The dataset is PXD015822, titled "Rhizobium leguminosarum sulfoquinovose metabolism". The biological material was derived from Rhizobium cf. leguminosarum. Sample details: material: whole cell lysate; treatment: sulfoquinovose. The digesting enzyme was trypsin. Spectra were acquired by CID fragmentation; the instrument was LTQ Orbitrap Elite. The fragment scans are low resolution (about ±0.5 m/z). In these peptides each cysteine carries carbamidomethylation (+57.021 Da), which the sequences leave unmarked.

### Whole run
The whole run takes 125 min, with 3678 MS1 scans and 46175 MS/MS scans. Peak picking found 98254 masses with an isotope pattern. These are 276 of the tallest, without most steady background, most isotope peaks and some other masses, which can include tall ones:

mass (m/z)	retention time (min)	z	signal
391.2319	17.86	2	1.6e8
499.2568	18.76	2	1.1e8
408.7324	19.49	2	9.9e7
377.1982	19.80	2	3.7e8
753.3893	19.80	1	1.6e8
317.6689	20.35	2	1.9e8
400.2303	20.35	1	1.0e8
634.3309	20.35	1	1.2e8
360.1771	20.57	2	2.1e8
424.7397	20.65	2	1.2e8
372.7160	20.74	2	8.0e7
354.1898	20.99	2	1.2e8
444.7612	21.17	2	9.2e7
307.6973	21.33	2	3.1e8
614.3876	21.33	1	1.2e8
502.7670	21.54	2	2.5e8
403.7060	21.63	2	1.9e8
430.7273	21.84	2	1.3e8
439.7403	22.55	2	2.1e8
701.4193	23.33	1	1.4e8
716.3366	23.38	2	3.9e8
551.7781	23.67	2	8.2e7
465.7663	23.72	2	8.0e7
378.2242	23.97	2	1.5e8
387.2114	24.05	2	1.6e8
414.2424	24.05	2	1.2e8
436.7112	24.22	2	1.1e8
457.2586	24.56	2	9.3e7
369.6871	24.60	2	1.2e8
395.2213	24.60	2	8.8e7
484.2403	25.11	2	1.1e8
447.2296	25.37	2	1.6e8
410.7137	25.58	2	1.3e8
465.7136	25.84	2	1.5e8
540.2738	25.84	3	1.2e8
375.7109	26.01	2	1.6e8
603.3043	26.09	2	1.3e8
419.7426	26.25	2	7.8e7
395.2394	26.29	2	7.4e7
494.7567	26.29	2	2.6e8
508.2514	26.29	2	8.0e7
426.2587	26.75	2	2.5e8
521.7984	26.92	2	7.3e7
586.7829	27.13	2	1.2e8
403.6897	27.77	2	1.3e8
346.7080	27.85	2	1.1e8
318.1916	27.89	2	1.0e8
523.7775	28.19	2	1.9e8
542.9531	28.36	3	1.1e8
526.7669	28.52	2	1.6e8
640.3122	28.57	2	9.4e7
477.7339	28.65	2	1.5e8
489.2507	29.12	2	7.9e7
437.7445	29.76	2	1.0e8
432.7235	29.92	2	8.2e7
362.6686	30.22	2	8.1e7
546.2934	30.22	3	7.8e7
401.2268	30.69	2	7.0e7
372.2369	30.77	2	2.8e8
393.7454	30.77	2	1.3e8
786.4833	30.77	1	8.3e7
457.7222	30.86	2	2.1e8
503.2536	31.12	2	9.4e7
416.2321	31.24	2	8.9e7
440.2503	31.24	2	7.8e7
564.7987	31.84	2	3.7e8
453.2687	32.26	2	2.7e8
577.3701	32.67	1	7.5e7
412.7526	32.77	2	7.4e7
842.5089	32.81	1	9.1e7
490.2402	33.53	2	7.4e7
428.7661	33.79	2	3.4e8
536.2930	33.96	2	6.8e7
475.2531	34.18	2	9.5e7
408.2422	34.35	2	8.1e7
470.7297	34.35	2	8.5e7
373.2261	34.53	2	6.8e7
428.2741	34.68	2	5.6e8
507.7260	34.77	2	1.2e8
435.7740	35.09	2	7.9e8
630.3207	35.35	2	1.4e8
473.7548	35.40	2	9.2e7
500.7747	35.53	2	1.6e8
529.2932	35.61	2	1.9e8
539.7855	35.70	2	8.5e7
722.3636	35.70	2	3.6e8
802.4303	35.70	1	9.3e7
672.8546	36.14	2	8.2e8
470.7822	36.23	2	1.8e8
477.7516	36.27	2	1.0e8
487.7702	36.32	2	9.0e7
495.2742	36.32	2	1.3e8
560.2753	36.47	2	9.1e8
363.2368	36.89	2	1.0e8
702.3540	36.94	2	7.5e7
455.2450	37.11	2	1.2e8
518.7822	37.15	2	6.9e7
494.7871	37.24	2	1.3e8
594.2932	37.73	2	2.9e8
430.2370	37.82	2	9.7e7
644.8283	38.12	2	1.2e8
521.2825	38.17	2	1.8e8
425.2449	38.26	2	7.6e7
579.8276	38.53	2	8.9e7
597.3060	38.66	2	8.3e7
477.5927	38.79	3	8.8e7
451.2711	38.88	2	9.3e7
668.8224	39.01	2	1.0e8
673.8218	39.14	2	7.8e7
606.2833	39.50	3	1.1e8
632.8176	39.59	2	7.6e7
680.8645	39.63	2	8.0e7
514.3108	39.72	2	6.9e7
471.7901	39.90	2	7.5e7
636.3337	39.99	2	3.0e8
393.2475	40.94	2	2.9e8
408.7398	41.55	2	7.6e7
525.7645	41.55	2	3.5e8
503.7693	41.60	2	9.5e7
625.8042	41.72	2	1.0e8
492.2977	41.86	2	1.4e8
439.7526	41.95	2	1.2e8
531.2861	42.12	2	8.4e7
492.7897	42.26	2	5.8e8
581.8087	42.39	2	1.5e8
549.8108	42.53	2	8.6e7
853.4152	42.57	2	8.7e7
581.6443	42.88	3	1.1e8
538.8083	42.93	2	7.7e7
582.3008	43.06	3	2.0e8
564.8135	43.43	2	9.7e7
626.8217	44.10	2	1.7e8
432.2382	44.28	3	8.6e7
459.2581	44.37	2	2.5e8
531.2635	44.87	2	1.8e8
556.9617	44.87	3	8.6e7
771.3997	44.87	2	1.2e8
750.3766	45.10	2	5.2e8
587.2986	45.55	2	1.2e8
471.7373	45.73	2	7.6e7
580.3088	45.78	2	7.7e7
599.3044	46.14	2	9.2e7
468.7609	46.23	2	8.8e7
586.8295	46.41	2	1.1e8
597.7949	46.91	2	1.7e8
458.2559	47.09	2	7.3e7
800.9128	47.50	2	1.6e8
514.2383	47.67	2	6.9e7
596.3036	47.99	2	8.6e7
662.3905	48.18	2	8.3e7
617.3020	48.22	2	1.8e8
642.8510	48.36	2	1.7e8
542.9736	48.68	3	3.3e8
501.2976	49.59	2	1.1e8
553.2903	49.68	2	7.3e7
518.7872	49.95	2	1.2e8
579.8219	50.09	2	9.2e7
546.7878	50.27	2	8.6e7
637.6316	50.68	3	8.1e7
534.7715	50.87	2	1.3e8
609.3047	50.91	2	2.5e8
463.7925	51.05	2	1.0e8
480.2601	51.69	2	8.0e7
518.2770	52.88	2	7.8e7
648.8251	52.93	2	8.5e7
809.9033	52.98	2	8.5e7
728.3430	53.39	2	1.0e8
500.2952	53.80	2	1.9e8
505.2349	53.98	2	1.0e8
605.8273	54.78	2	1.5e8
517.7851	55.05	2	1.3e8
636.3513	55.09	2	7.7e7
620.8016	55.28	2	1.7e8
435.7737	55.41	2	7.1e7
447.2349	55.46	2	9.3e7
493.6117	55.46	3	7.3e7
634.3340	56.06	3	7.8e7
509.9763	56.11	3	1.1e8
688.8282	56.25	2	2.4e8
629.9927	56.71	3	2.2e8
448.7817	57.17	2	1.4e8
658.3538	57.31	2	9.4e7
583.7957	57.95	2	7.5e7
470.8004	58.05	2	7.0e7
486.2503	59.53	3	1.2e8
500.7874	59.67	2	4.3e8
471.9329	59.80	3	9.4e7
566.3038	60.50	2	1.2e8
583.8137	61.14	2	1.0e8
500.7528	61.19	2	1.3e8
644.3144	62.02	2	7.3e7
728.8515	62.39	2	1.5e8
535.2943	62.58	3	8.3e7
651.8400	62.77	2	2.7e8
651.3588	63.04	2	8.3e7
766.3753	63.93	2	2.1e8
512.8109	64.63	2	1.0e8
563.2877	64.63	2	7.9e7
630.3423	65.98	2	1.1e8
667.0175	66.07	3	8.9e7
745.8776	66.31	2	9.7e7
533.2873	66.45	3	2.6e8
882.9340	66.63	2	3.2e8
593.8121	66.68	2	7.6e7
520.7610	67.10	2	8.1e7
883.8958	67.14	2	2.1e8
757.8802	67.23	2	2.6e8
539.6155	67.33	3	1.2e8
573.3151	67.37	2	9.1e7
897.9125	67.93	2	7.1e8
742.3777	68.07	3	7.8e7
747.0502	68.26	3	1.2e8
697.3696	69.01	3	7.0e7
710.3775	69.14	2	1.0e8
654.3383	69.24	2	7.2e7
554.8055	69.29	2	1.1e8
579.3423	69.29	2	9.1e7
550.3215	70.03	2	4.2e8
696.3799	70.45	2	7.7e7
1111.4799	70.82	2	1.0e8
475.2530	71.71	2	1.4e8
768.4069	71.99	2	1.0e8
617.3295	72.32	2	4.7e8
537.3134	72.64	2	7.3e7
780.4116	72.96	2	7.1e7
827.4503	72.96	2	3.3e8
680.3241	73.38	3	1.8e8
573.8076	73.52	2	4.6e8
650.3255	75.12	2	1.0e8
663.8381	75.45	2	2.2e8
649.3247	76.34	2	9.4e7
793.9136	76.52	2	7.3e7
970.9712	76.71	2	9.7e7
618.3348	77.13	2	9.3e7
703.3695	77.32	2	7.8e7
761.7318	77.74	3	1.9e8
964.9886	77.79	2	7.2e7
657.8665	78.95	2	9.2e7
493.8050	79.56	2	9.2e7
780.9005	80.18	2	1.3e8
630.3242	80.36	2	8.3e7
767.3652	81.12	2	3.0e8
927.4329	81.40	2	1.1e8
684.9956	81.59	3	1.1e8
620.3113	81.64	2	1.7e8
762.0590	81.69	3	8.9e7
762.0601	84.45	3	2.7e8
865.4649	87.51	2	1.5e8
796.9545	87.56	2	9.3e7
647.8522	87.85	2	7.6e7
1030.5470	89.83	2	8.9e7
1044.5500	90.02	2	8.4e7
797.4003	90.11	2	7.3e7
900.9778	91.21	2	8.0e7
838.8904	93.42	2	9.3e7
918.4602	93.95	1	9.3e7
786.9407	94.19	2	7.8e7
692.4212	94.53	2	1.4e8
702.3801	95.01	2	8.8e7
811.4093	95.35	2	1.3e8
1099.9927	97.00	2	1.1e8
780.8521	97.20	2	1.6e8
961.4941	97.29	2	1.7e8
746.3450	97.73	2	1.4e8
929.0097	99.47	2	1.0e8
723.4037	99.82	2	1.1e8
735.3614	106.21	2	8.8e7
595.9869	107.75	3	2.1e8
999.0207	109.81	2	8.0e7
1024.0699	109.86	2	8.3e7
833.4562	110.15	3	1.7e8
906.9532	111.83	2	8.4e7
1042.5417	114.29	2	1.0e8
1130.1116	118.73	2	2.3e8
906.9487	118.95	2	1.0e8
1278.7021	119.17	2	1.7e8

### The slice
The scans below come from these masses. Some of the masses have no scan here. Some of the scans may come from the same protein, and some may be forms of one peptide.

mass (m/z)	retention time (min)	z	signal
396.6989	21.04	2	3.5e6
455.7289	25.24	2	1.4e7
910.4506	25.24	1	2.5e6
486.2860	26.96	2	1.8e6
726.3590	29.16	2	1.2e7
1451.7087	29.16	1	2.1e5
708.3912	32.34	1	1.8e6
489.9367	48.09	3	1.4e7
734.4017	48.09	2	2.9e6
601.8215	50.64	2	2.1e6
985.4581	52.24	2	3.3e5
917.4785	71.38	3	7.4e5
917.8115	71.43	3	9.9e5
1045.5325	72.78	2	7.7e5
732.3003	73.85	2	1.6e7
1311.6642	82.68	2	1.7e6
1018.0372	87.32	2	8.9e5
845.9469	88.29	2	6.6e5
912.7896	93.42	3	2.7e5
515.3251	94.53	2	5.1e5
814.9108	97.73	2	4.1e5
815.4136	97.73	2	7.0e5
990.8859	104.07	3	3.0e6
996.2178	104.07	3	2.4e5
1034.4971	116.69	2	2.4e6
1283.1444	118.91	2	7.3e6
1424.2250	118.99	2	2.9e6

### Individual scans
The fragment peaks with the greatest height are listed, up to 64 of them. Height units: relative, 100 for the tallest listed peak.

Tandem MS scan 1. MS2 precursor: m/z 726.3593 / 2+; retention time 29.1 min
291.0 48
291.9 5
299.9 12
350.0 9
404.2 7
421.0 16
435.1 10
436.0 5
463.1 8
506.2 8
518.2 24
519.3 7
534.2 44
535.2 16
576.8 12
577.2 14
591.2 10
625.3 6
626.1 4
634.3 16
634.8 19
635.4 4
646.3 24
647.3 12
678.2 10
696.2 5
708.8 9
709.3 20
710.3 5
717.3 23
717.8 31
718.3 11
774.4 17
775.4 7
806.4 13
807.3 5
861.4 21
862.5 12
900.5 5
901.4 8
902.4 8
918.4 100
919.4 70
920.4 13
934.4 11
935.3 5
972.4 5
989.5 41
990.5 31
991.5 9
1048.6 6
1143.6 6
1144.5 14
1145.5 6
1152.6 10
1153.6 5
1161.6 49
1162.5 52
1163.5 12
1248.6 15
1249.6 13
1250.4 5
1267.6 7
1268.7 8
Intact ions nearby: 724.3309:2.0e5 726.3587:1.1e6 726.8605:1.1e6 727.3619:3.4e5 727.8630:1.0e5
Peaks accounted for:
y9: 918.4
y9 iso1: 919.4
b11: 1161.6
y3: 291.0
b5: 534.2
y10: 989.5
y10 iso1: 990.5
y6: 646.3
y5: 518.2
parent-H2O 2+: 717.3
y8: 861.4
y7: 774.4
y12 2+: 634.3
b5 iso1: 535.2
b12: 1248.6
b11-NH3: 1144.5
b12 iso1: 1249.6
b8: 806.4
y8 iso1: 862.5
y11 2+: 576.8
b3: 299.9
y6 iso1: 647.3
b9: 934.4
b7: 678.2
y11: 1152.6
a4: 435.1
b6: 591.2
a5: 506.2
b4: 463.1
y9-NH3: 901.4
y5 iso1: 519.3
y12: 1267.6
y7 iso1: 775.4
y4: 404.2
b11-NH3 iso1: 1145.5
b11-H2O: 1143.6
b10: 1048.6
y11 iso1: 1153.6
b8 iso1: 807.3
b9 iso1: 935.3
y9-H2O: 900.5
y10-NH3: 972.4
Ranking:
1) ALDYAGSQQNISGK	secure, 99%

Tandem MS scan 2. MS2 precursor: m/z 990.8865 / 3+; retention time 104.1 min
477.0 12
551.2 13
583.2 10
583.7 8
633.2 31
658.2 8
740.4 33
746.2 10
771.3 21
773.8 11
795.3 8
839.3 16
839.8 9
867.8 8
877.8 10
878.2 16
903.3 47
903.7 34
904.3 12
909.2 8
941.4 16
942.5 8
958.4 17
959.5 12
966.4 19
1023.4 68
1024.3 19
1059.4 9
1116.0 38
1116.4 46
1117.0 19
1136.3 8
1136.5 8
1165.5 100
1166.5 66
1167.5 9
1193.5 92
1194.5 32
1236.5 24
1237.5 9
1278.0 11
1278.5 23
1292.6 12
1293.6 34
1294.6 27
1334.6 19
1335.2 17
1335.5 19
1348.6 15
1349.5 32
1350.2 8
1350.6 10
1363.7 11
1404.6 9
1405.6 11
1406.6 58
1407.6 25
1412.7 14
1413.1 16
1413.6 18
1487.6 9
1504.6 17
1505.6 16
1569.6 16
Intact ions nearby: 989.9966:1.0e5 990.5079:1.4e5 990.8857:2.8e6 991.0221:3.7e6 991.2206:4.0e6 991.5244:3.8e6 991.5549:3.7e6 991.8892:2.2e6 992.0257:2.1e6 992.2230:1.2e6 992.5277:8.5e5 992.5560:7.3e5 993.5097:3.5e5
Peaks accounted for:
y11: 1165.5
y11 iso1: 1166.5
b19 2+: 903.3
b23 2+: 1116.4
y13: 1293.6
y7: 740.4
y13 iso1: 1294.6
y12: 1236.5
b26 2+: 1278.5
b27 2+: 1334.6
b29 2+: 1413.1
b17 2+: 839.3
b16 2+: 773.8
y11 2+: 583.2
b14: 1404.6
b22 2+: 1059.4
b18 2+: 867.8
Ranking:
1) AAPEKPVPFPTIVGAAMGAPNTLPQVLGVK	probable, 90%

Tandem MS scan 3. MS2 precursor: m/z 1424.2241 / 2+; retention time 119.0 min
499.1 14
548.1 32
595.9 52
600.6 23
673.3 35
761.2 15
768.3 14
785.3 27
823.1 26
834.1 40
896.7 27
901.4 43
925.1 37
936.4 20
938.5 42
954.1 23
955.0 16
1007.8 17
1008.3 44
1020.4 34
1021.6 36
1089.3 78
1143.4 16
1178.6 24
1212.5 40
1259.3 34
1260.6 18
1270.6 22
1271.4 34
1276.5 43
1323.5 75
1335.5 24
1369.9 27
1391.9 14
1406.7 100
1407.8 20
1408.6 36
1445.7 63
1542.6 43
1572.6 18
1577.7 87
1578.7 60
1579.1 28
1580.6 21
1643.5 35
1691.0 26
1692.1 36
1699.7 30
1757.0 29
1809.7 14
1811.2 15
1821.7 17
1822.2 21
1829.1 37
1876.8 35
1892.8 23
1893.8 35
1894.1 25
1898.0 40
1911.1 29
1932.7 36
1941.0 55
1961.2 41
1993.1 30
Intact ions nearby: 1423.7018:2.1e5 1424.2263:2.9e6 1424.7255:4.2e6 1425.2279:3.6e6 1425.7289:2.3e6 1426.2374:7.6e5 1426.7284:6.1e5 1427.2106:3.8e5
Peaks accounted for:
y14: 1577.7
y14 iso1: 1578.7
b18: 1941.0
y11: 1276.5
b9-NH3: 938.5
y6: 673.3
y9: 1020.4
b16: 1699.7
b7: 785.3
y15: 1691.0
y17: 1892.8
b12: 1270.6
y16: 1822.2
y13 2+: 761.2
b7-NH3: 768.3
b17-H2O: 1809.7
Ranking:
1) EQSQQALGLAMLGLMQQLSFEAAQVR	probable, 90%

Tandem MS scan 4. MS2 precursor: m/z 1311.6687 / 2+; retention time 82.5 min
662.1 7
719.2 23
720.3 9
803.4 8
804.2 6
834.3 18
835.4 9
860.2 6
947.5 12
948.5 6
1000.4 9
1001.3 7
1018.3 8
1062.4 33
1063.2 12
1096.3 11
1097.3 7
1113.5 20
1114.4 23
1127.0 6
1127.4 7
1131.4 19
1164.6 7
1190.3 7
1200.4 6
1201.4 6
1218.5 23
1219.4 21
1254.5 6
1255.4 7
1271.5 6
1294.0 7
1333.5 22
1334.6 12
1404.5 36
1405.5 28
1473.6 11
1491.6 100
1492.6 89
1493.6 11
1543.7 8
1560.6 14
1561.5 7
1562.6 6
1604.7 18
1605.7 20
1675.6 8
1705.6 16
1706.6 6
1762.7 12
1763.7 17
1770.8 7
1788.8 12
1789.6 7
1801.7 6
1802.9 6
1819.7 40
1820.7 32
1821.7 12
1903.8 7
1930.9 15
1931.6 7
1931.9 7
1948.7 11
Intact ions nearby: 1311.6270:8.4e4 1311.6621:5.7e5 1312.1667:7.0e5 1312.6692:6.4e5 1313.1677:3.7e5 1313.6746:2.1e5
Peaks accounted for:
y15: 1491.6
y15 iso1: 1492.6
y19: 1819.7
y14: 1404.5
y10: 1062.4
y19 iso1: 1820.7
y14 iso1: 1405.5
y7: 719.2
y12 or b13: 1218.5
b12-NH3: 1114.4
y13: 1333.5
b12-H2O: 1113.5
y16 iso1: 1605.7
b12: 1131.4
y16: 1604.7
y8: 834.3
y17: 1705.6
y20-NH3: 1930.9
b17: 1560.6
y9: 947.5
b19: 1788.8
y18: 1762.7
y13 iso1: 1334.6
y10 iso1: 1063.2
y15-H2O: 1473.6
y8 iso1: 835.4
b11-H2O: 1000.4
y7 iso1: 720.3
b8: 803.4
b17-NH3: 1543.7
b11: 1018.3
b18: 1675.6
b17 iso1: 1561.5
y6: 662.1
b20: 1903.8
b19-H2O: 1770.8
b9: 860.2
y19-H2O: 1801.7
y23 2+: 1127.0
b14-H2O: 1271.5
y9 iso1: 948.5
y17 iso1: 1706.6
Ranking:
1) INAAYAAQGGTISADGVDIDGTTVTLK	secure, 99%

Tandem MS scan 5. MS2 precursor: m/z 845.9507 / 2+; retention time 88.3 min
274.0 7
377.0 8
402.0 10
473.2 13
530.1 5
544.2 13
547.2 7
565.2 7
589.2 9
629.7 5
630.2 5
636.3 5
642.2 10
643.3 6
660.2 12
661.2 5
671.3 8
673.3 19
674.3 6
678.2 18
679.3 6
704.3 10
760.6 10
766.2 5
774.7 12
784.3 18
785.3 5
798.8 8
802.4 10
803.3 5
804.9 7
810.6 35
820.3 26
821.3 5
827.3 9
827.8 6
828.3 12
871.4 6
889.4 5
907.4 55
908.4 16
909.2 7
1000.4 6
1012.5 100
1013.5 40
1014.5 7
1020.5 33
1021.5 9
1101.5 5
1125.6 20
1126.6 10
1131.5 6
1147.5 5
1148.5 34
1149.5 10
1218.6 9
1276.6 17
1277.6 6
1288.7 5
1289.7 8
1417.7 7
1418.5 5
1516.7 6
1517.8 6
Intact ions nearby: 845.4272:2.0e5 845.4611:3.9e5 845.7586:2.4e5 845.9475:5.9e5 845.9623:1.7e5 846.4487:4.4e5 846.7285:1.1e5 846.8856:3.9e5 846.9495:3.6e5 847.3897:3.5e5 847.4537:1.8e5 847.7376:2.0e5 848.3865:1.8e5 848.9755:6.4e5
Against scan 3, the neutral mass is about 1156.55 Da lighter. Shared peaks include that scan's y6, y9 and y11. Moved by the same mass: that scan's b18 to 784.3 (b7 here).
Peaks accounted for:
y8: 907.4
y10: 1148.5
y9: 1020.5
y7: 820.3
y6: 673.3
b7: 784.3
y11: 1276.6
y8 iso1: 908.4
y5: 544.2
y4: 473.2
y3: 402.0
y12 2+: 704.3
y10 iso1: 1149.5
b11: 1218.6
y9 iso1: 1021.5
b12: 1289.7
b6: 671.3
y2: 274.0
b13: 1417.7
y11 iso1: 1277.6
b14: 1516.7
y10-NH3: 1131.5
b8: 871.4
b9-H2O: 1000.4
y6 iso1: 674.3
b14 iso1: 1517.8
b10: 1147.5
y7 iso1: 821.3
y11-H2O 2+: 629.7
b7 iso1: 785.3
b13 iso1: 1418.5
y8-H2O: 889.4
b7-H2O: 766.2
Ranking:
1) LGLMQQLSFEAAQVR	secure, 99%

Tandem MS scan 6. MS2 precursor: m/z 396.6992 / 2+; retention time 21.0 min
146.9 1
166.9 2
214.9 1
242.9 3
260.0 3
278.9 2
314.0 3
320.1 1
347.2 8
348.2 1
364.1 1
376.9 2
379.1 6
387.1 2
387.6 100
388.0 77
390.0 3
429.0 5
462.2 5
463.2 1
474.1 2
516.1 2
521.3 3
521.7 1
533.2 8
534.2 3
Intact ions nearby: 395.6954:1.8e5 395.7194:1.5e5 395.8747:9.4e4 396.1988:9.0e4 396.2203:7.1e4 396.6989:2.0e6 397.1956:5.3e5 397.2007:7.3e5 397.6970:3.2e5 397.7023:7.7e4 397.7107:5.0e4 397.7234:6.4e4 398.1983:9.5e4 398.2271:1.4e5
Peaks accounted for:
parent-H2O 2+: 387.6
y3: 347.2
y4: 462.2
b4-NH3: 429.0
b2-NH3: 242.9
b3-NH3: 314.0
b2: 260.0
y4 iso1: 463.2
Ranking:
1) QMADSLK	favoured, 80%

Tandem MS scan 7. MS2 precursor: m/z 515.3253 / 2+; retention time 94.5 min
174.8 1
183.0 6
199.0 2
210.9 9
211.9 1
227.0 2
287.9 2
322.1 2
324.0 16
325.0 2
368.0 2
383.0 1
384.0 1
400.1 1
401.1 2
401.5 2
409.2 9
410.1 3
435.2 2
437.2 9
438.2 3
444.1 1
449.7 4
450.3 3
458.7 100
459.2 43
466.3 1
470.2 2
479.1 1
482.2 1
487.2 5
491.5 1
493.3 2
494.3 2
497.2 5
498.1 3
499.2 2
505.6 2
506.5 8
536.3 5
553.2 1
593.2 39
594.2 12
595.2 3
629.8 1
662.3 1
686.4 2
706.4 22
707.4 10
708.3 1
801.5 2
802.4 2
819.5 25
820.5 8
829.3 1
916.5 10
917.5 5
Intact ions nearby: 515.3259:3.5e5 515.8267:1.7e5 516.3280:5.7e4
Peaks accounted for:
y8 2+: 458.7
y5: 593.2
y7: 819.5
y6: 706.4
b3: 324.0
y5 iso1: 594.2
y8: 916.5
y6 iso1: 707.4
b2: 210.9
a4: 409.2
b4: 437.2
y7 iso1: 820.5
a2: 183.0
y4: 536.3
y8 iso1: 917.5
y8-H2O 2+: 449.7
b6: 595.2
b4 iso1: 438.2
y2: 322.1
y3: 435.2
y7-H2O 2+: 401.1
Ranking:
1) IPLLGTLFR	secure, 99%

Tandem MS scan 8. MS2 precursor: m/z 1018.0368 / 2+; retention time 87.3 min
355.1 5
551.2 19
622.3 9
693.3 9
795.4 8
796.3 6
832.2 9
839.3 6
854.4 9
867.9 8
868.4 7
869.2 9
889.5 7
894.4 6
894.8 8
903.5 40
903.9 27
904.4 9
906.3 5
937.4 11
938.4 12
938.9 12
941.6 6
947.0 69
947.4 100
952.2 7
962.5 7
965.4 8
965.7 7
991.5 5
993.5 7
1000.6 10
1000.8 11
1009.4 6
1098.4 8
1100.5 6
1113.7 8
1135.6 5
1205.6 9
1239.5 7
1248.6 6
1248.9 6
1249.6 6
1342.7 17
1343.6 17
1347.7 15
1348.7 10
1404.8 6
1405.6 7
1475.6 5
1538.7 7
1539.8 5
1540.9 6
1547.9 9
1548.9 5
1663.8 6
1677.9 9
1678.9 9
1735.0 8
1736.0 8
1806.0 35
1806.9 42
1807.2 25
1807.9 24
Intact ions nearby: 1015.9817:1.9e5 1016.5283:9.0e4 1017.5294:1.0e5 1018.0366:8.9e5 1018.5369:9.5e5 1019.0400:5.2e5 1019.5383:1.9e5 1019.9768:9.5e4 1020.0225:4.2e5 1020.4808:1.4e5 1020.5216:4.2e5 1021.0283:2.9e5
Relative to scan 2, the neutral mass is about 935.58 Da lighter. Recurring here: that scan's b14, b18 2+ and b19 2+.
Peaks accounted for:
y19 2+: 947.4
b19 iso1: 1806.9
b19 2+: 903.5
b19: 1806.0
y14 iso1: 1343.6
y14: 1342.7
b13: 1347.7
b9: 937.4
b13 iso1: 1348.7
b7: 693.3
b17 iso1: 1678.9
b17: 1677.9
b18 iso1: 1736.0
b18 2+: 867.9
y12: 1098.4
b18: 1735.0
y16: 1538.7
y18-H2O 2+: 889.5
b12: 1248.6
b14: 1404.8
b15: 1475.6
b11: 1135.6
y16 iso1: 1539.8
Ranking:
1) AAPEKPVPFPTIVGAAMGAPN	secure, 99%

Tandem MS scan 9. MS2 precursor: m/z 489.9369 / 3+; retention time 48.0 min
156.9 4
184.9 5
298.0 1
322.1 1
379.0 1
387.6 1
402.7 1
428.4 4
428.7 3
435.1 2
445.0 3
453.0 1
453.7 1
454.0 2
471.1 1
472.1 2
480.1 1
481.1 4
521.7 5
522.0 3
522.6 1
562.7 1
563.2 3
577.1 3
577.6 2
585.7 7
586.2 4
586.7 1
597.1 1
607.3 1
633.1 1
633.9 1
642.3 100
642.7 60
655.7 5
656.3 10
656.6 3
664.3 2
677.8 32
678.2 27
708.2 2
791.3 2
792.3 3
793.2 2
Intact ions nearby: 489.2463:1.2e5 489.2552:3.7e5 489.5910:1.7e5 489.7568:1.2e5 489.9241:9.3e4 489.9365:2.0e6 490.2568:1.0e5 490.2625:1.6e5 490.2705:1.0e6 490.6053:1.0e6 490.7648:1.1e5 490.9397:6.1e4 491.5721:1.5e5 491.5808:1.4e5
Peaks accounted for:
y11 2+: 642.3
y12 2+: 677.8
y10 2+: 585.7
y9 2+: 521.7
b2: 184.9
a2: 156.9
y11 3+: 428.7
y7: 792.3
b5: 563.2
y6: 664.3
y7 iso1: 793.2
Ranking:
1) LALQHIQGDITMK	secure, 99%

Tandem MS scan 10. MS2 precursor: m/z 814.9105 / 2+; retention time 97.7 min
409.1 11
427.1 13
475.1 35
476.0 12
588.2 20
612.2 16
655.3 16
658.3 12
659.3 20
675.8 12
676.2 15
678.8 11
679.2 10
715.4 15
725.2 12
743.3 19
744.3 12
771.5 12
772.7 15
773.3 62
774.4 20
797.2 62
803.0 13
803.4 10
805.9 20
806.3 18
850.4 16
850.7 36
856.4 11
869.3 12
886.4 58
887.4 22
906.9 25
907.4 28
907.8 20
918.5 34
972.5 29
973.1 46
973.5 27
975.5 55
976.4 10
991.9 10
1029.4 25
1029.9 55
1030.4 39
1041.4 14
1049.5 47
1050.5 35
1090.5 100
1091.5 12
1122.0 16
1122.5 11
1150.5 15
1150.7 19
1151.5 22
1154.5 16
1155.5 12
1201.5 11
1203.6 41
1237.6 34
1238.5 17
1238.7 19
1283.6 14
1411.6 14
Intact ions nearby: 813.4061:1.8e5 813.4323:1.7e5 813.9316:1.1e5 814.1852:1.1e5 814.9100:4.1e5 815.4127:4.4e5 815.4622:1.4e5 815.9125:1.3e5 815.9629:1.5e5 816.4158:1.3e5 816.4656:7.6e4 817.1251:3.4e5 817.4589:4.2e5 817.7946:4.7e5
Peaks accounted for:
y7: 773.3
y8: 886.4
y9: 1049.5
y9 iso1: 1050.5
y4: 475.1
y11: 1237.6
y8 iso1: 887.4
parent-H2O 2+: 805.9
y5: 588.2
y7 iso1: 774.4
y6: 659.3
b6: 743.3
y11 iso1: 1238.5
b10: 1154.5
y10: 1150.5
b11: 1283.6
b12: 1411.6
b9: 1041.4
b6-H2O: 725.2
y4 iso1: 476.0
y12 2+: 675.8
y8-NH3: 869.3
b10 iso1: 1155.5
b7: 856.4
Ranking:
1) YDISTYLNALEQAK	secure, 99%

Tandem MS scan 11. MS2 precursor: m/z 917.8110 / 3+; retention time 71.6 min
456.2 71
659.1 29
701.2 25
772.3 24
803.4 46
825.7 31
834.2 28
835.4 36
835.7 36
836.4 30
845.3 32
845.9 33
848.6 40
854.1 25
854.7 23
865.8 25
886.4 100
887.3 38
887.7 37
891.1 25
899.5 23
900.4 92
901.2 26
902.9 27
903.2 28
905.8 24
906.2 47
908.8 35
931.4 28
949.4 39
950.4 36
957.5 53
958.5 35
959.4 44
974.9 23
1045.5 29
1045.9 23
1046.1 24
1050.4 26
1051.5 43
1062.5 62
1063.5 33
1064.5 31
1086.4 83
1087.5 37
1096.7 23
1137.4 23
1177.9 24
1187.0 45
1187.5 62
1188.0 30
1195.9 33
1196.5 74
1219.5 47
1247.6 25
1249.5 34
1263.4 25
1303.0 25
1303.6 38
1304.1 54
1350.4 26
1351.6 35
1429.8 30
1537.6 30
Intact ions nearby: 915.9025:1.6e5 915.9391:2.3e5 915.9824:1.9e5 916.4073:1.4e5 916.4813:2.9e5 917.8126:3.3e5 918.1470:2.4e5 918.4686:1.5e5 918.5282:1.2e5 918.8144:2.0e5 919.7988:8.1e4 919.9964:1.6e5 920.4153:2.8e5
Peaks accounted for:
y10: 1062.5
b8 or y16 2+: 803.4
b20 2+: 959.4
b25 2+: 1195.9
y10 iso1: 1063.5
b18 2+: 845.3
b9: 931.4
b19 2+: 902.9
y22 2+: 1045.9
y20 2+: 974.9
Ranking:
1) KINAAYAAQGGTISADGVDIDGTTVTLK with an M+1 precursor	uncertain, 45%
2) KINAAYAAQ[Deamidated]GGTISADGVDIDGTTVTLK	outside chance, 5%
3) KIN[Deamidated]AAYAAQGGTISADGVDIDGTTVTLK	outside chance, 5%
The 1 Da shift has two readings: isotope or deamidation.

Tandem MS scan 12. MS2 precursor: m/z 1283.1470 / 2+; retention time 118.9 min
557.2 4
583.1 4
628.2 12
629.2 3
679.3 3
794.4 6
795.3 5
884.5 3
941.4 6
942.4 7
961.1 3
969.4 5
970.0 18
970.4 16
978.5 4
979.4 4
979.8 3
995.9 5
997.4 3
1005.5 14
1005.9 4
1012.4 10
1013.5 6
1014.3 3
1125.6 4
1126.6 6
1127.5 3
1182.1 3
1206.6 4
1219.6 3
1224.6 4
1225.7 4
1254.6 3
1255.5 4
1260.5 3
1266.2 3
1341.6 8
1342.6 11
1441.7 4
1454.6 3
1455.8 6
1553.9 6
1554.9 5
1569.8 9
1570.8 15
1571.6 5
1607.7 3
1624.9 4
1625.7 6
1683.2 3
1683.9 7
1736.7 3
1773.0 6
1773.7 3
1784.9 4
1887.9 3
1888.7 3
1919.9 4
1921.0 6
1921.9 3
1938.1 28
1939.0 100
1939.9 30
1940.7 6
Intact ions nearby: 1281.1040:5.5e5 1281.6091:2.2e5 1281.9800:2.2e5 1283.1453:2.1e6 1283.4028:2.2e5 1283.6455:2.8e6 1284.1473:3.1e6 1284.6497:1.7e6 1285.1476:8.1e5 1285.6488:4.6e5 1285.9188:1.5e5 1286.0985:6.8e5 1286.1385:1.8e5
Peaks accounted for:
y18: 1938.1
y18 2+: 970.0
y19 2+: 1005.5
b6: 628.2
y9: 1012.4
y14: 1569.8
y12: 1341.6
y8: 941.4
y7: 794.4
y18-NH3: 1921.0
b15: 1553.9
y9 iso1: 1013.5
b15 iso1: 1554.9
b12: 1224.6
y18-H2O: 1919.9
y10: 1125.6
b16: 1624.9
b10-H2O: 978.5
b12-H2O: 1206.6
b5: 557.2
b12 iso1: 1225.7
y6: 679.3
y18-NH3 iso1: 1921.9
y13: 1454.6
b6 iso1: 629.2
y11: 1254.6
Ranking:
1) GAWELAPGTIDISELAFDFTNIGK	secure, 99%

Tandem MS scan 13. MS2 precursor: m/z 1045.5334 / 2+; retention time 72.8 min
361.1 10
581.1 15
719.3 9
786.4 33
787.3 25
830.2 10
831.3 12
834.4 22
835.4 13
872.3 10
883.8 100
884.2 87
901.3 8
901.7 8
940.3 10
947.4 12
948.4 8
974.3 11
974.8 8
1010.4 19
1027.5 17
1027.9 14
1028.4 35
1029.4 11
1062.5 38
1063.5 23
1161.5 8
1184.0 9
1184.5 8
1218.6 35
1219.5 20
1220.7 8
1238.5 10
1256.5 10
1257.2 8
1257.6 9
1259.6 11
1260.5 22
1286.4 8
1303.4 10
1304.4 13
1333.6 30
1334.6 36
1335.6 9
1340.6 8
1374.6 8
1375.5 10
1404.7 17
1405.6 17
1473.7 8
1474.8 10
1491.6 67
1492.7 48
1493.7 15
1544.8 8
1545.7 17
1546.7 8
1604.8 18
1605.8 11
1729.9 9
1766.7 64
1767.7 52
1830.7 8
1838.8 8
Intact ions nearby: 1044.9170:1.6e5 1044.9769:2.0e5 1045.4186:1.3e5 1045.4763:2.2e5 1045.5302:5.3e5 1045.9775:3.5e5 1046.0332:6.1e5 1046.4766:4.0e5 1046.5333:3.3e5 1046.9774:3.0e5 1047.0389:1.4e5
Compared with scan 4, this peptide measures about 532.27 Da lighter. The peaks in common include that scan's y7, y8, y9, y10, y13, y14, y15 and y16. Moved by the same mass: scan 4's b17 to 1028.4 (b12 here), b19 to 1256.5 (b14 here).
Peaks accounted for:
y15: 1491.6
y15 iso1: 1492.7
y10: 1062.5
b12: 1028.4
y12: 1218.6
y13: 1333.6
y10 iso1: 1063.5
y8: 834.4
y12 iso1: 1219.5
b12-H2O: 1010.4
y16: 1604.8
y14: 1404.7
y14 iso1: 1405.6
b7-H2O or y11 2+: 581.1
y8 iso1: 835.4
y9: 947.4
y16 iso1: 1605.8
b12 iso1: 1029.4
y20 2+: 974.3
b14: 1256.5
b10: 872.3
y3: 361.1
b14-H2O: 1238.5
y7: 719.3
y9 iso1: 948.4
y11: 1161.5
a11 or y19-H2O 2+: 901.3
y15-H2O: 1473.7
b20: 1830.7
Ranking:
1) AAQGGTISADGVDIDGTTVTLK	secure, 99%

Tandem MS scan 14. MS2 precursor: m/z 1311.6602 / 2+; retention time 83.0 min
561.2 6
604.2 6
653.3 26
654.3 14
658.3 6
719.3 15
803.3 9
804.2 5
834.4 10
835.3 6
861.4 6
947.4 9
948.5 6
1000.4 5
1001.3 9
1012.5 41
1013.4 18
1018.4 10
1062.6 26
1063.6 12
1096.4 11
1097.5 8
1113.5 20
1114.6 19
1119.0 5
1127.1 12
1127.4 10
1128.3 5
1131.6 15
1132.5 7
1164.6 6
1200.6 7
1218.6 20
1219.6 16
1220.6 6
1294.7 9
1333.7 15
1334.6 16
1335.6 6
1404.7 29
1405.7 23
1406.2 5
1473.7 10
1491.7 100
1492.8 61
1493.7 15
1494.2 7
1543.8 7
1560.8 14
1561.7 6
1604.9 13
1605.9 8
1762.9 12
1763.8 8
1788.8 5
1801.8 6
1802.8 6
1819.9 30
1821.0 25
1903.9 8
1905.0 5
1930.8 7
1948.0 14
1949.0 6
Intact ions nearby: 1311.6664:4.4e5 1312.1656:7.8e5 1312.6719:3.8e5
Same precursor as scan 4. Recurring here: scan 4's y8, y10, y13, y15, y16, y18, y19 and y23 2+.
Peaks accounted for:
y15: 1491.7
y15 iso1: 1492.8
y19: 1819.9
y14 or b15: 1404.7
y10: 1062.6
y19 iso1: 1821.0
y12 or b13: 1218.6
b12-H2O: 1113.5
y13 iso1: 1334.6
y7: 719.3
y13: 1333.7
b12: 1131.6
y20: 1948.0
b17: 1560.8
y16: 1604.9
y10 iso1: 1063.6
y23 2+: 1127.1
y18: 1762.9
y8: 834.4
y15-H2O: 1473.7
b11: 1018.4
y16 2+ or b8: 803.3
b20: 1903.9
y16 iso1: 1605.9
y18 iso1: 1763.8
b12 iso1: 1132.5
b17-NH3: 1543.8
b7-NH3: 658.3
y20 iso1: 1949.0
b17 iso1: 1561.7
y8 iso1: 835.3
b6: 604.2
y19-H2O: 1801.8
b20 iso1: 1905.0
b19: 1788.8
b11-H2O: 1000.4
Ranking:
1) INAAYAAQGGTISADGVDIDGTTVTLK	secure, 99%

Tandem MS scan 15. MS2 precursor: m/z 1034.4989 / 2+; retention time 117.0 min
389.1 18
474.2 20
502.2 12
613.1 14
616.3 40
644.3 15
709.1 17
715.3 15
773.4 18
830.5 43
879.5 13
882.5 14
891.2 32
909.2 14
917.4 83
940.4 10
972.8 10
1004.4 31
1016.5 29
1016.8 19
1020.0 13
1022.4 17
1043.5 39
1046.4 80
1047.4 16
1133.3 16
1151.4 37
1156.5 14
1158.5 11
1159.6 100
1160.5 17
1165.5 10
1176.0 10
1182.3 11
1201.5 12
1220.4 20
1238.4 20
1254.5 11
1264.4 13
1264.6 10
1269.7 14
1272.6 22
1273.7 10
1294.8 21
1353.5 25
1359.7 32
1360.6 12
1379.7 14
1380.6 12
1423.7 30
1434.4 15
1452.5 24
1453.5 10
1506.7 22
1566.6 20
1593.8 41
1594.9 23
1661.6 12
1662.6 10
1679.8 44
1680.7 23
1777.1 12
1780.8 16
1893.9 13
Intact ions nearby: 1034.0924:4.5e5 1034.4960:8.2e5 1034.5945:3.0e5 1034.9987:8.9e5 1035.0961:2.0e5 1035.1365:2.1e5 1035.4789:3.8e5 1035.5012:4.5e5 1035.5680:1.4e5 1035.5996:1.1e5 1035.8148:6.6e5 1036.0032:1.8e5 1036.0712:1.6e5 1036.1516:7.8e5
Peaks accounted for:
y10: 1159.6
y8: 917.4
y9: 1046.4
b15: 1679.8
y7: 830.5
y5: 616.3
b10: 1151.4
b8-H2O: 891.2
y12: 1359.7
b9-H2O: 1004.4
b12: 1353.5
b13: 1452.5
b15 iso1: 1680.7
y11: 1272.6
y13: 1506.7
b14: 1566.6
b11: 1238.4
b11-H2O: 1220.4
y3: 389.1
y10 iso1: 1160.5
b6: 709.1
b9: 1022.4
y9 iso1: 1047.4
b16: 1780.8
y6: 715.3
b8: 909.2
b17: 1893.9
y12 iso1: 1360.6
y4: 502.2
b15-H2O: 1661.6
y11 iso1: 1273.7
b13 iso1: 1453.5
Ranking:
1) DGEEMFSLLESDVNLTLR	secure, 99%

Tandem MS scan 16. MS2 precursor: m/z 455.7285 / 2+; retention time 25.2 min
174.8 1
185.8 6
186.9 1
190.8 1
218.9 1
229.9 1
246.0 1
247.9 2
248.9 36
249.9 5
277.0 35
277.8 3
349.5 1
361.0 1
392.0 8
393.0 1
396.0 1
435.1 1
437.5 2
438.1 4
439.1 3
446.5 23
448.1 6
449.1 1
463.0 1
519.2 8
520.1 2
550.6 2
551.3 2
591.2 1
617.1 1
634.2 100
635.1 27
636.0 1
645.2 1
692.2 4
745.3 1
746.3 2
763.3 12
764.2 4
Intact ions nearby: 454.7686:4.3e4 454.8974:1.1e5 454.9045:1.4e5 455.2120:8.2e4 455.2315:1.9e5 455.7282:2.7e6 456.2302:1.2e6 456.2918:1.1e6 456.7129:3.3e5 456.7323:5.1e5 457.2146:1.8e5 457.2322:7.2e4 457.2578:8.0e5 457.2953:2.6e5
Peaks accounted for:
y6: 634.2
a2: 248.9
b2: 277.0
y6 iso1: 635.1
parent-H2O 2+: 446.5
y7: 763.3
b3: 392.0
y5: 519.2
y4: 448.1
b7: 764.2
y5 iso1: 520.1
y2: 247.9
y4 iso1: 449.1
b3 iso1: 393.0
Ranking:
1) FEDASITK	secure, 99%

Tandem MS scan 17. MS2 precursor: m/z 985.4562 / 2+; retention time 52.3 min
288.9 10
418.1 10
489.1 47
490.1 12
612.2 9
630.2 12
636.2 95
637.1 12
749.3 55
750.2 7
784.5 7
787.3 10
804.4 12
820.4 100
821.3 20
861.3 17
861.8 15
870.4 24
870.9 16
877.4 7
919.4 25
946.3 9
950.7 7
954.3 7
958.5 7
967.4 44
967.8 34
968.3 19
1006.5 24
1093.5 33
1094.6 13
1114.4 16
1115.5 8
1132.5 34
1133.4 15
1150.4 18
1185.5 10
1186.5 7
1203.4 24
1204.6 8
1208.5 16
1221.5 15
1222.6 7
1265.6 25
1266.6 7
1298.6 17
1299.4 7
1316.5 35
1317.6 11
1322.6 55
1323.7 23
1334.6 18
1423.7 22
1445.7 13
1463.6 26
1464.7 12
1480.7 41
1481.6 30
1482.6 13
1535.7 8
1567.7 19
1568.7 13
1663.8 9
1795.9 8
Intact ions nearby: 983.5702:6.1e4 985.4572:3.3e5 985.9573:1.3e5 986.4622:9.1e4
Peaks accounted for:
y7: 820.4
y5: 636.2
y13: 1322.6
y6: 749.3
y4: 489.1
y15: 1480.7
b15-H2O: 1316.5
b13-H2O: 1132.5
y10: 1093.5
b16-H2O or y15-NH3: 1463.6
y8: 919.4
y12: 1265.6
y9: 1006.5
y18 2+: 870.4
b14-H2O: 1203.4
y13 iso1: 1323.7
y14: 1423.7
y7 iso1: 821.3
y16: 1567.7
b15: 1334.6
b13: 1150.4
y11: 1208.5
b13-H2O iso1: 1133.4
b14: 1221.5
y16 iso1: 1568.7
y10 iso1: 1094.6
y5 iso1: 637.1
b7-H2O: 630.2
b15-H2O iso1: 1317.6
y3: 418.1
b11-H2O: 946.3
b18-H2O: 1663.8
b19: 1795.9
b14-H2O iso1: 1204.6
y16 2+: 784.5
y12 iso1: 1266.6
y6 iso1: 750.2
b14 iso1: 1222.6
b10: 877.4
Ranking:
1) TETASGTGGDSSVALFAENR	secure, 99%

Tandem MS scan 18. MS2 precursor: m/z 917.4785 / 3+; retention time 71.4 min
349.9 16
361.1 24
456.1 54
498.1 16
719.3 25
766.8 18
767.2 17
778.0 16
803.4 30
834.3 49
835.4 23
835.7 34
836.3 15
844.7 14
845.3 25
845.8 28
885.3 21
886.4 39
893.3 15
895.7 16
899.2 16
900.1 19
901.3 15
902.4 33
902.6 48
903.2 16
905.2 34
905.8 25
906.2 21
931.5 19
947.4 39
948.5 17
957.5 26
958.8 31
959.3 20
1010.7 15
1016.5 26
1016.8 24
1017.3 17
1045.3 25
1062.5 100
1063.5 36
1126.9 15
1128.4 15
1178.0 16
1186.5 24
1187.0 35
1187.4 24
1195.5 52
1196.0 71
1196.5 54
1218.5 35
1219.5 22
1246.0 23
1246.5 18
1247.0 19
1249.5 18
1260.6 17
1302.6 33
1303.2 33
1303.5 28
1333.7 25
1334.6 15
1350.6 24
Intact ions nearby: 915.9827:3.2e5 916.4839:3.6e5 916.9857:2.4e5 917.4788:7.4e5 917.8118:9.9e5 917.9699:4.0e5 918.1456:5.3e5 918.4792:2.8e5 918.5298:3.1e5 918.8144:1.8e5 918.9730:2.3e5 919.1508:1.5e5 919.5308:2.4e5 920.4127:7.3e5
Compared with scan 4, this peptide measures about 128.09 Da heavier. The peaks in common include that scan's y7, y8, y9, y10, y13 and y23 2+. Moved by the same mass: scan 4's b8 to 931.5 (b9 here).
Peaks accounted for:
y10: 1062.5
b25 2+: 1196.0
y8: 834.3
b19 2+: 902.6
y9: 947.4
y10 iso1: 1063.5
y12: 1218.5
b27 2+: 1302.6
b20 2+: 958.8
b8: 803.4
b21 2+: 1016.5
y13: 1333.7
y7: 719.3
y3: 361.1
b25-H2O 2+: 1186.5
y8 iso1: 835.4
b26 2+ or y26-H2O 2+: 1246.0
y12 iso1: 1219.5
b9: 931.5
b16 2+: 766.8
y9 iso1: 948.5
y23 2+: 1126.9
y13 iso1: 1334.6
Ranking:
1) KINAAYAAQGGTISADGVDIDGTTVTLK	probable, 90%

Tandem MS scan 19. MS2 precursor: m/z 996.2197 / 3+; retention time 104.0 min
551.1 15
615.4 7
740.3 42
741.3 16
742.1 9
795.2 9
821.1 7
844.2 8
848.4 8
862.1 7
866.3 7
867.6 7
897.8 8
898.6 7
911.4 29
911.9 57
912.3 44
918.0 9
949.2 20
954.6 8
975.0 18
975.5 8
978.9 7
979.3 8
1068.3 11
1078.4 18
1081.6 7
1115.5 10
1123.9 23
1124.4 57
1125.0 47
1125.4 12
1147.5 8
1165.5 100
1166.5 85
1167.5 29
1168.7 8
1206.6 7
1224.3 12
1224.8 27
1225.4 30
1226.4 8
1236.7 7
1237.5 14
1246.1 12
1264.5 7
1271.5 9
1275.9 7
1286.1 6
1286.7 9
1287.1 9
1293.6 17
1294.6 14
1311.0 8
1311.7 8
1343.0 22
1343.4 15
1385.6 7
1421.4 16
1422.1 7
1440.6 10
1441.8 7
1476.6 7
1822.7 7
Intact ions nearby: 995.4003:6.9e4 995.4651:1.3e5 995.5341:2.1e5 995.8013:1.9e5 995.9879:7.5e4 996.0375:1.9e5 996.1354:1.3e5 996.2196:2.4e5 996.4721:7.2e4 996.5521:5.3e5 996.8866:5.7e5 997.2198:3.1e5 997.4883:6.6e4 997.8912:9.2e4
Compared with scan 2, the neutral mass is about 16.00 Da heavier. Recurring here: that scan's y7, y11 and y13. Moved by the same mass, divided by the ion's charge: that scan's b23 2+ to 1124.4, b26 2+ to 1286.1, b27 2+ to 1343.0.
Peaks accounted for:
y11: 1165.5
y11 iso1: 1166.5
b19 2+: 911.9
b23 2+: 1124.4
y7: 740.3
b27 2+: 1343.0
y13: 1293.6
y7 iso1: 741.3
y13 iso1: 1294.6
y25 2+: 1246.1
y10: 1068.3
b23-NH3 2+ or b23-H2O 2+: 1115.5
y14: 1440.6
y9: 954.6
y23 2+ or y11-H2O: 1147.5
y14 iso1: 1441.8
b26 2+: 1286.1
Ranking:
1) AAPEKPVPFPTIVGAAM[Oxidation]GAPNTLPQVLGVK	probable, 90%

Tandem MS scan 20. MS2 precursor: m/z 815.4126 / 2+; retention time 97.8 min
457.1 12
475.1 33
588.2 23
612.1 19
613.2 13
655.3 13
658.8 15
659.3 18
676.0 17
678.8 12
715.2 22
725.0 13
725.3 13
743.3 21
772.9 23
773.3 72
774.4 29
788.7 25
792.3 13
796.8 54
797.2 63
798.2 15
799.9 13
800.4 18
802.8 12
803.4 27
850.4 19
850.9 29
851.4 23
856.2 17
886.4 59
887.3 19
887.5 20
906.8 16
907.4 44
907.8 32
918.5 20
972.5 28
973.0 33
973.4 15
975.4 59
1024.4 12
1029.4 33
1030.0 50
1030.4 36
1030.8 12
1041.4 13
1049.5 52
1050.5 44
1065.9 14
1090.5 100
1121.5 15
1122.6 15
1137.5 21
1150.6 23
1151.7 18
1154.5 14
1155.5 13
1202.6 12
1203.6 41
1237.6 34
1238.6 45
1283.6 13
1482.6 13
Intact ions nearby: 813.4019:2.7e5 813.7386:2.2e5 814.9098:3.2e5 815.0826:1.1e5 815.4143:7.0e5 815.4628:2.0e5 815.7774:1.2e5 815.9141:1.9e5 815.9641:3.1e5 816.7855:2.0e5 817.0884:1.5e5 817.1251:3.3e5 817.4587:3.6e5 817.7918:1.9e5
Peaks accounted for:
y7: 773.3
y8: 886.4
y9: 1049.5
y9 iso1: 1050.5
y11: 1237.6
y4: 475.1
y7 iso1: 774.4
y10: 1150.6
y5: 588.2
a6: 715.2
b10-NH3: 1137.5
b6: 743.3
y8 iso1: 887.3
y10 iso1: 1151.7
y6: 659.3
b7: 856.2
y12 2+: 676.0
b10: 1154.5
b11: 1283.6
b6-H2O: 725.3
b13: 1482.6
b9: 1041.4
b9-NH3: 1024.4
Ranking:
1) YDISTYLNALEQAK with an M+1 precursor	secure, 99%

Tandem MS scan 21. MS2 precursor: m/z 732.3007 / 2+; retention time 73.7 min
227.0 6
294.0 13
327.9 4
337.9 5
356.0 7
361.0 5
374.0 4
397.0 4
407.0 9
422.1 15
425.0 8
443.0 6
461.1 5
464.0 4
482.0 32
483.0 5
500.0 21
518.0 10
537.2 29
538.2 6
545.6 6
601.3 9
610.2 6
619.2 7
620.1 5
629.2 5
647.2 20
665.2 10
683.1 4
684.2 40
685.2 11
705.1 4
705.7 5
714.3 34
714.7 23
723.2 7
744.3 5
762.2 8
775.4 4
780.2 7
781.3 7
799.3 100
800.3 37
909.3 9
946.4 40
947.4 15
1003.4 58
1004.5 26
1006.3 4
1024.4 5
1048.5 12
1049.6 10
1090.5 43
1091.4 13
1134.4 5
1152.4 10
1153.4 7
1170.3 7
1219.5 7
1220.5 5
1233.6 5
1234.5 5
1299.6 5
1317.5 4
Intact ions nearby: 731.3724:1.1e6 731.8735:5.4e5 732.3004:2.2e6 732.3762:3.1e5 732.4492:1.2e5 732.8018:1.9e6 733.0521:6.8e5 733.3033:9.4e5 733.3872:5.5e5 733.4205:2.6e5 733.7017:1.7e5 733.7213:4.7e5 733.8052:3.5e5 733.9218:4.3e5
Peaks accounted for:
y7: 799.3
y9: 1003.4
y10: 1090.5
y8: 946.4
y6: 684.2
y7 iso1: 800.3
y5: 537.2
y9 iso1: 1004.5
b5-H2O: 500.0
b6-H2O: 647.2
y8 iso1: 947.4
y4: 422.1
y10 iso1: 1091.4
y2: 294.0
y6 iso1: 685.2
b5: 518.0
b6: 665.2
b11-H2O: 1152.4
y11-H2O 2+: 601.3
b8-H2O: 909.3
b7-H2O: 762.2
b7: 780.2
b11: 1170.3
b3-H2O: 356.0
b11-H2O iso1: 1153.4
y11: 1219.5
parent-H2O 2+: 723.2
y10 2+: 545.6
y11 2+: 610.2
b2-H2O: 227.0
y5 iso1: 538.2
b4: 461.1
y11 iso1: 1220.5
b9-H2O: 1024.4
b3: 374.0
Ranking:
1) EDESGFDFDGAFK	secure, 99%

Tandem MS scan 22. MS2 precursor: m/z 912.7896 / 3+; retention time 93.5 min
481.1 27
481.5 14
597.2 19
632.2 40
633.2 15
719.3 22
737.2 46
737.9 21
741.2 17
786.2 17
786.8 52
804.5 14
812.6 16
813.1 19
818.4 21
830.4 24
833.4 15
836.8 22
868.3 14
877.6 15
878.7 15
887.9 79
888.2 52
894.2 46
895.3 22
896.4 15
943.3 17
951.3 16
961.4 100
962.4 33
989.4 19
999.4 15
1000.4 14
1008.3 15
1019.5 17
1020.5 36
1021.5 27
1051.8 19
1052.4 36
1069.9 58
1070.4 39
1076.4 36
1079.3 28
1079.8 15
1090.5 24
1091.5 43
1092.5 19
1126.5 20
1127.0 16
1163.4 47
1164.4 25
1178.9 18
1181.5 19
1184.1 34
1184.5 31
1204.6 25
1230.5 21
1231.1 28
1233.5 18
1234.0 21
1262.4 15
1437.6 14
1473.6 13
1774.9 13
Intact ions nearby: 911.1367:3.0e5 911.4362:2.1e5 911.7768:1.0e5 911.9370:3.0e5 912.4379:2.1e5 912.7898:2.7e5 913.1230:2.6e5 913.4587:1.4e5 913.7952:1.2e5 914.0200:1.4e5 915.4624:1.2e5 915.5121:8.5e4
Peaks accounted for:
y9: 961.4
b17 2+: 887.9
y20 2+: 1069.9
b15 2+: 786.8
y11: 1163.4
b14 2+: 737.2
y6: 632.2
b20 2+: 1052.4
y10: 1076.4
y22 2+: 1184.1
y9 iso1: 962.4
b24 2+: 1231.1
y9 2+: 481.1
y11 iso1: 1164.4
b16 2+: 830.4
y23 2+: 1234.0
y21 2+: 1126.5
b23 2+: 1181.5
b6: 597.2
y9-H2O: 943.3
y12: 1262.4
y6 iso1: 633.2
b17: 1774.9
b14: 1473.6
Ranking:
1) AVVVDLPDDAHDILVSDPTMADAVTR with an M+1 precursor	probable, 90%

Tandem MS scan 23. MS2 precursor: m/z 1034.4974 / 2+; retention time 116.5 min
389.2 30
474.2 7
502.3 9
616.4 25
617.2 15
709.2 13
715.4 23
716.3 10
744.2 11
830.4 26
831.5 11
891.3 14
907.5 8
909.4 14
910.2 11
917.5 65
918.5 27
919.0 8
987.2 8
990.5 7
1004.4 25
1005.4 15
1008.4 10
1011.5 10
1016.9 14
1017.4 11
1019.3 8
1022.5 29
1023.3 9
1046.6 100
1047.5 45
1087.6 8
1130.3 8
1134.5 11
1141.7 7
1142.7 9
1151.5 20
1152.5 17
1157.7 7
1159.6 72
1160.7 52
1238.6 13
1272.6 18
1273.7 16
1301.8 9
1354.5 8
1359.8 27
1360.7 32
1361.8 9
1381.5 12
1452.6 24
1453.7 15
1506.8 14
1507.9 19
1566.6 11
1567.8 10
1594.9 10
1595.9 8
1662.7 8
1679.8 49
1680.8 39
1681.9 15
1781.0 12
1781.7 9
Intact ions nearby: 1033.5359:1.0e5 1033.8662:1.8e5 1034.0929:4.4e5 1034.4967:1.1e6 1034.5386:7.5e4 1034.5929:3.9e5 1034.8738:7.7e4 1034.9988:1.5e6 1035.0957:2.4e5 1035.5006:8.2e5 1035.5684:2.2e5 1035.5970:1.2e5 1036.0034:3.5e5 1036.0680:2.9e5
Same precursor as scan 15. Recurring here: scan 15's y6, y7, y8, y9, y10, y11, y12 and y13.
Peaks accounted for:
y9: 1046.6
y10: 1159.6
y8: 917.5
y10 iso1: 1160.7
b15: 1679.8
y9 iso1: 1047.5
b15 iso1: 1680.8
y3: 389.2
b9: 1022.5
y12: 1359.8
y8 iso1: 918.5
y7: 830.4
y5: 616.4
b9-H2O: 1004.4
b13: 1452.6
y6: 715.4
b10: 1151.5
y11: 1272.6
b10 iso1: 1152.5
y11 iso1: 1273.7
b9-H2O iso1: 1005.4
b13 iso1: 1453.7
y13: 1506.8
b8-H2O: 891.3
b8: 909.4
b11: 1238.6
b6: 709.2
b14: 1566.6
y7 iso1: 831.5
y6 iso1: 716.3
b14 iso1: 1567.8
y4: 502.3
b9 iso1: 1023.3
b15-NH3: 1662.7
y10-H2O: 1141.7
Ranking:
1) DGEEMFSLLESDVNLTLR	secure, 99%

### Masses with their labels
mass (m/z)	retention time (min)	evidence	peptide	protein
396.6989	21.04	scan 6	QMADSLK (uncertain)	YdgA family protein (A0A7Y2R268), if the peptide is right
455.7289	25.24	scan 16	FEDASITK	YdgA family protein (A0A7Y2R268)
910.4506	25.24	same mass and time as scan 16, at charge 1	FEDASITK	YdgA family protein (A0A7Y2R268)
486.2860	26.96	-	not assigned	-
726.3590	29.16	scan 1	ALDYAGSQQNISGK	YdgA family protein (A0A7Y2R268)
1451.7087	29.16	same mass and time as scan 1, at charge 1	ALDYAGSQQNISGK	YdgA family protein (A0A7Y2R268)
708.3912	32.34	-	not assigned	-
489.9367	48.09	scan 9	LALQHIQGDITMK	YdgA family protein (A0A7Y2R268)
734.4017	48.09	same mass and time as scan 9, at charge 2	LALQHIQGDITMK	YdgA family protein (A0A7Y2R268)
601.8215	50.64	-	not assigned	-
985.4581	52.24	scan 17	TETASGTGGDSSVALFAENR	BON domain-containing protein (A0A179BT25)
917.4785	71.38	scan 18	KINAAYAAQGGTISADGVDIDGTTVTLK	YdgA family protein (A0A7Y2R268)
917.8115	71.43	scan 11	KINAAYAAQGGTISADGVDIDGTTVTLK with an M+1 precursor (only a guess)	YdgA family protein (A0A7Y2R268), if the peptide is right
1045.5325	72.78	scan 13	AAQGGTISADGVDIDGTTVTLK	YdgA family protein (A0A7Y2R268)
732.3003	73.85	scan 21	EDESGFDFDGAFK	YdgA family protein (A0A7Y2R268)
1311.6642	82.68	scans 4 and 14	INAAYAAQGGTISADGVDIDGTTVTLK	YdgA family protein (A0A7Y2R268)
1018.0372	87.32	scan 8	AAPEKPVPFPTIVGAAMGAPN	YdgA family protein (A0A7Y2R268)
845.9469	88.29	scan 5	LGLMQQLSFEAAQVR	YdgA family protein (A0A7Y2R268)
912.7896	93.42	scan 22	AVVVDLPDDAHDILVSDPTMADAVTR with an M+1 precursor	BON domain-containing protein (A0A179BT25)
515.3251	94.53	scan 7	IPLLGTLFR	BON domain-containing protein (A0A179BT25)
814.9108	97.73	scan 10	YDISTYLNALEQAK	BON domain-containing protein (A0A179BT25)
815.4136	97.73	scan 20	YDISTYLNALEQAK with an M+1 precursor	BON domain-containing protein (A0A179BT25)
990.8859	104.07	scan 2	AAPEKPVPFPTIVGAAMGAPNTLPQVLGVK	YdgA family protein (A0A7Y2R268)
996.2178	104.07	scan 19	AAPEKPVPFPTIVGAAM[Oxidation]GAPNTLPQVLGVK	YdgA family protein (A0A7Y2R268)
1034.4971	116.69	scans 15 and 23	DGEEMFSLLESDVNLTLR	YdgA family protein (A0A7Y2R268)
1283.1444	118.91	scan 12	GAWELAPGTIDISELAFDFTNIGK	YdgA family protein (A0A7Y2R268)
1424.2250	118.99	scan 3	EQSQQALGLAMLGLMQQLSFEAAQVR	YdgA family protein (A0A7Y2R268)

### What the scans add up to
- Scans 1, 2, 3, 4, 5, 8, 9, 12, 13, 14, 15, 16, 18, 19, 21 and 23: 13 peptides of YdgA family protein (HLI17_06755, A0A7Y2R268, Rhizobium laguerreae). These scans cover residues 34-61, 150-180, 201-237, 269-302, 304-317 and 361-390 of its 395 residues. Scans 6 and 11 may belong here too.
- Scans 7, 10, 17, 20 and 22: 4 peptides of BON domain-containing protein (A4U53_21035, A0A179BT25, Rhizobium leguminosarum). These scans cover residues 67-92, 187-206, 284-297 and 417-425 of its 499 residues.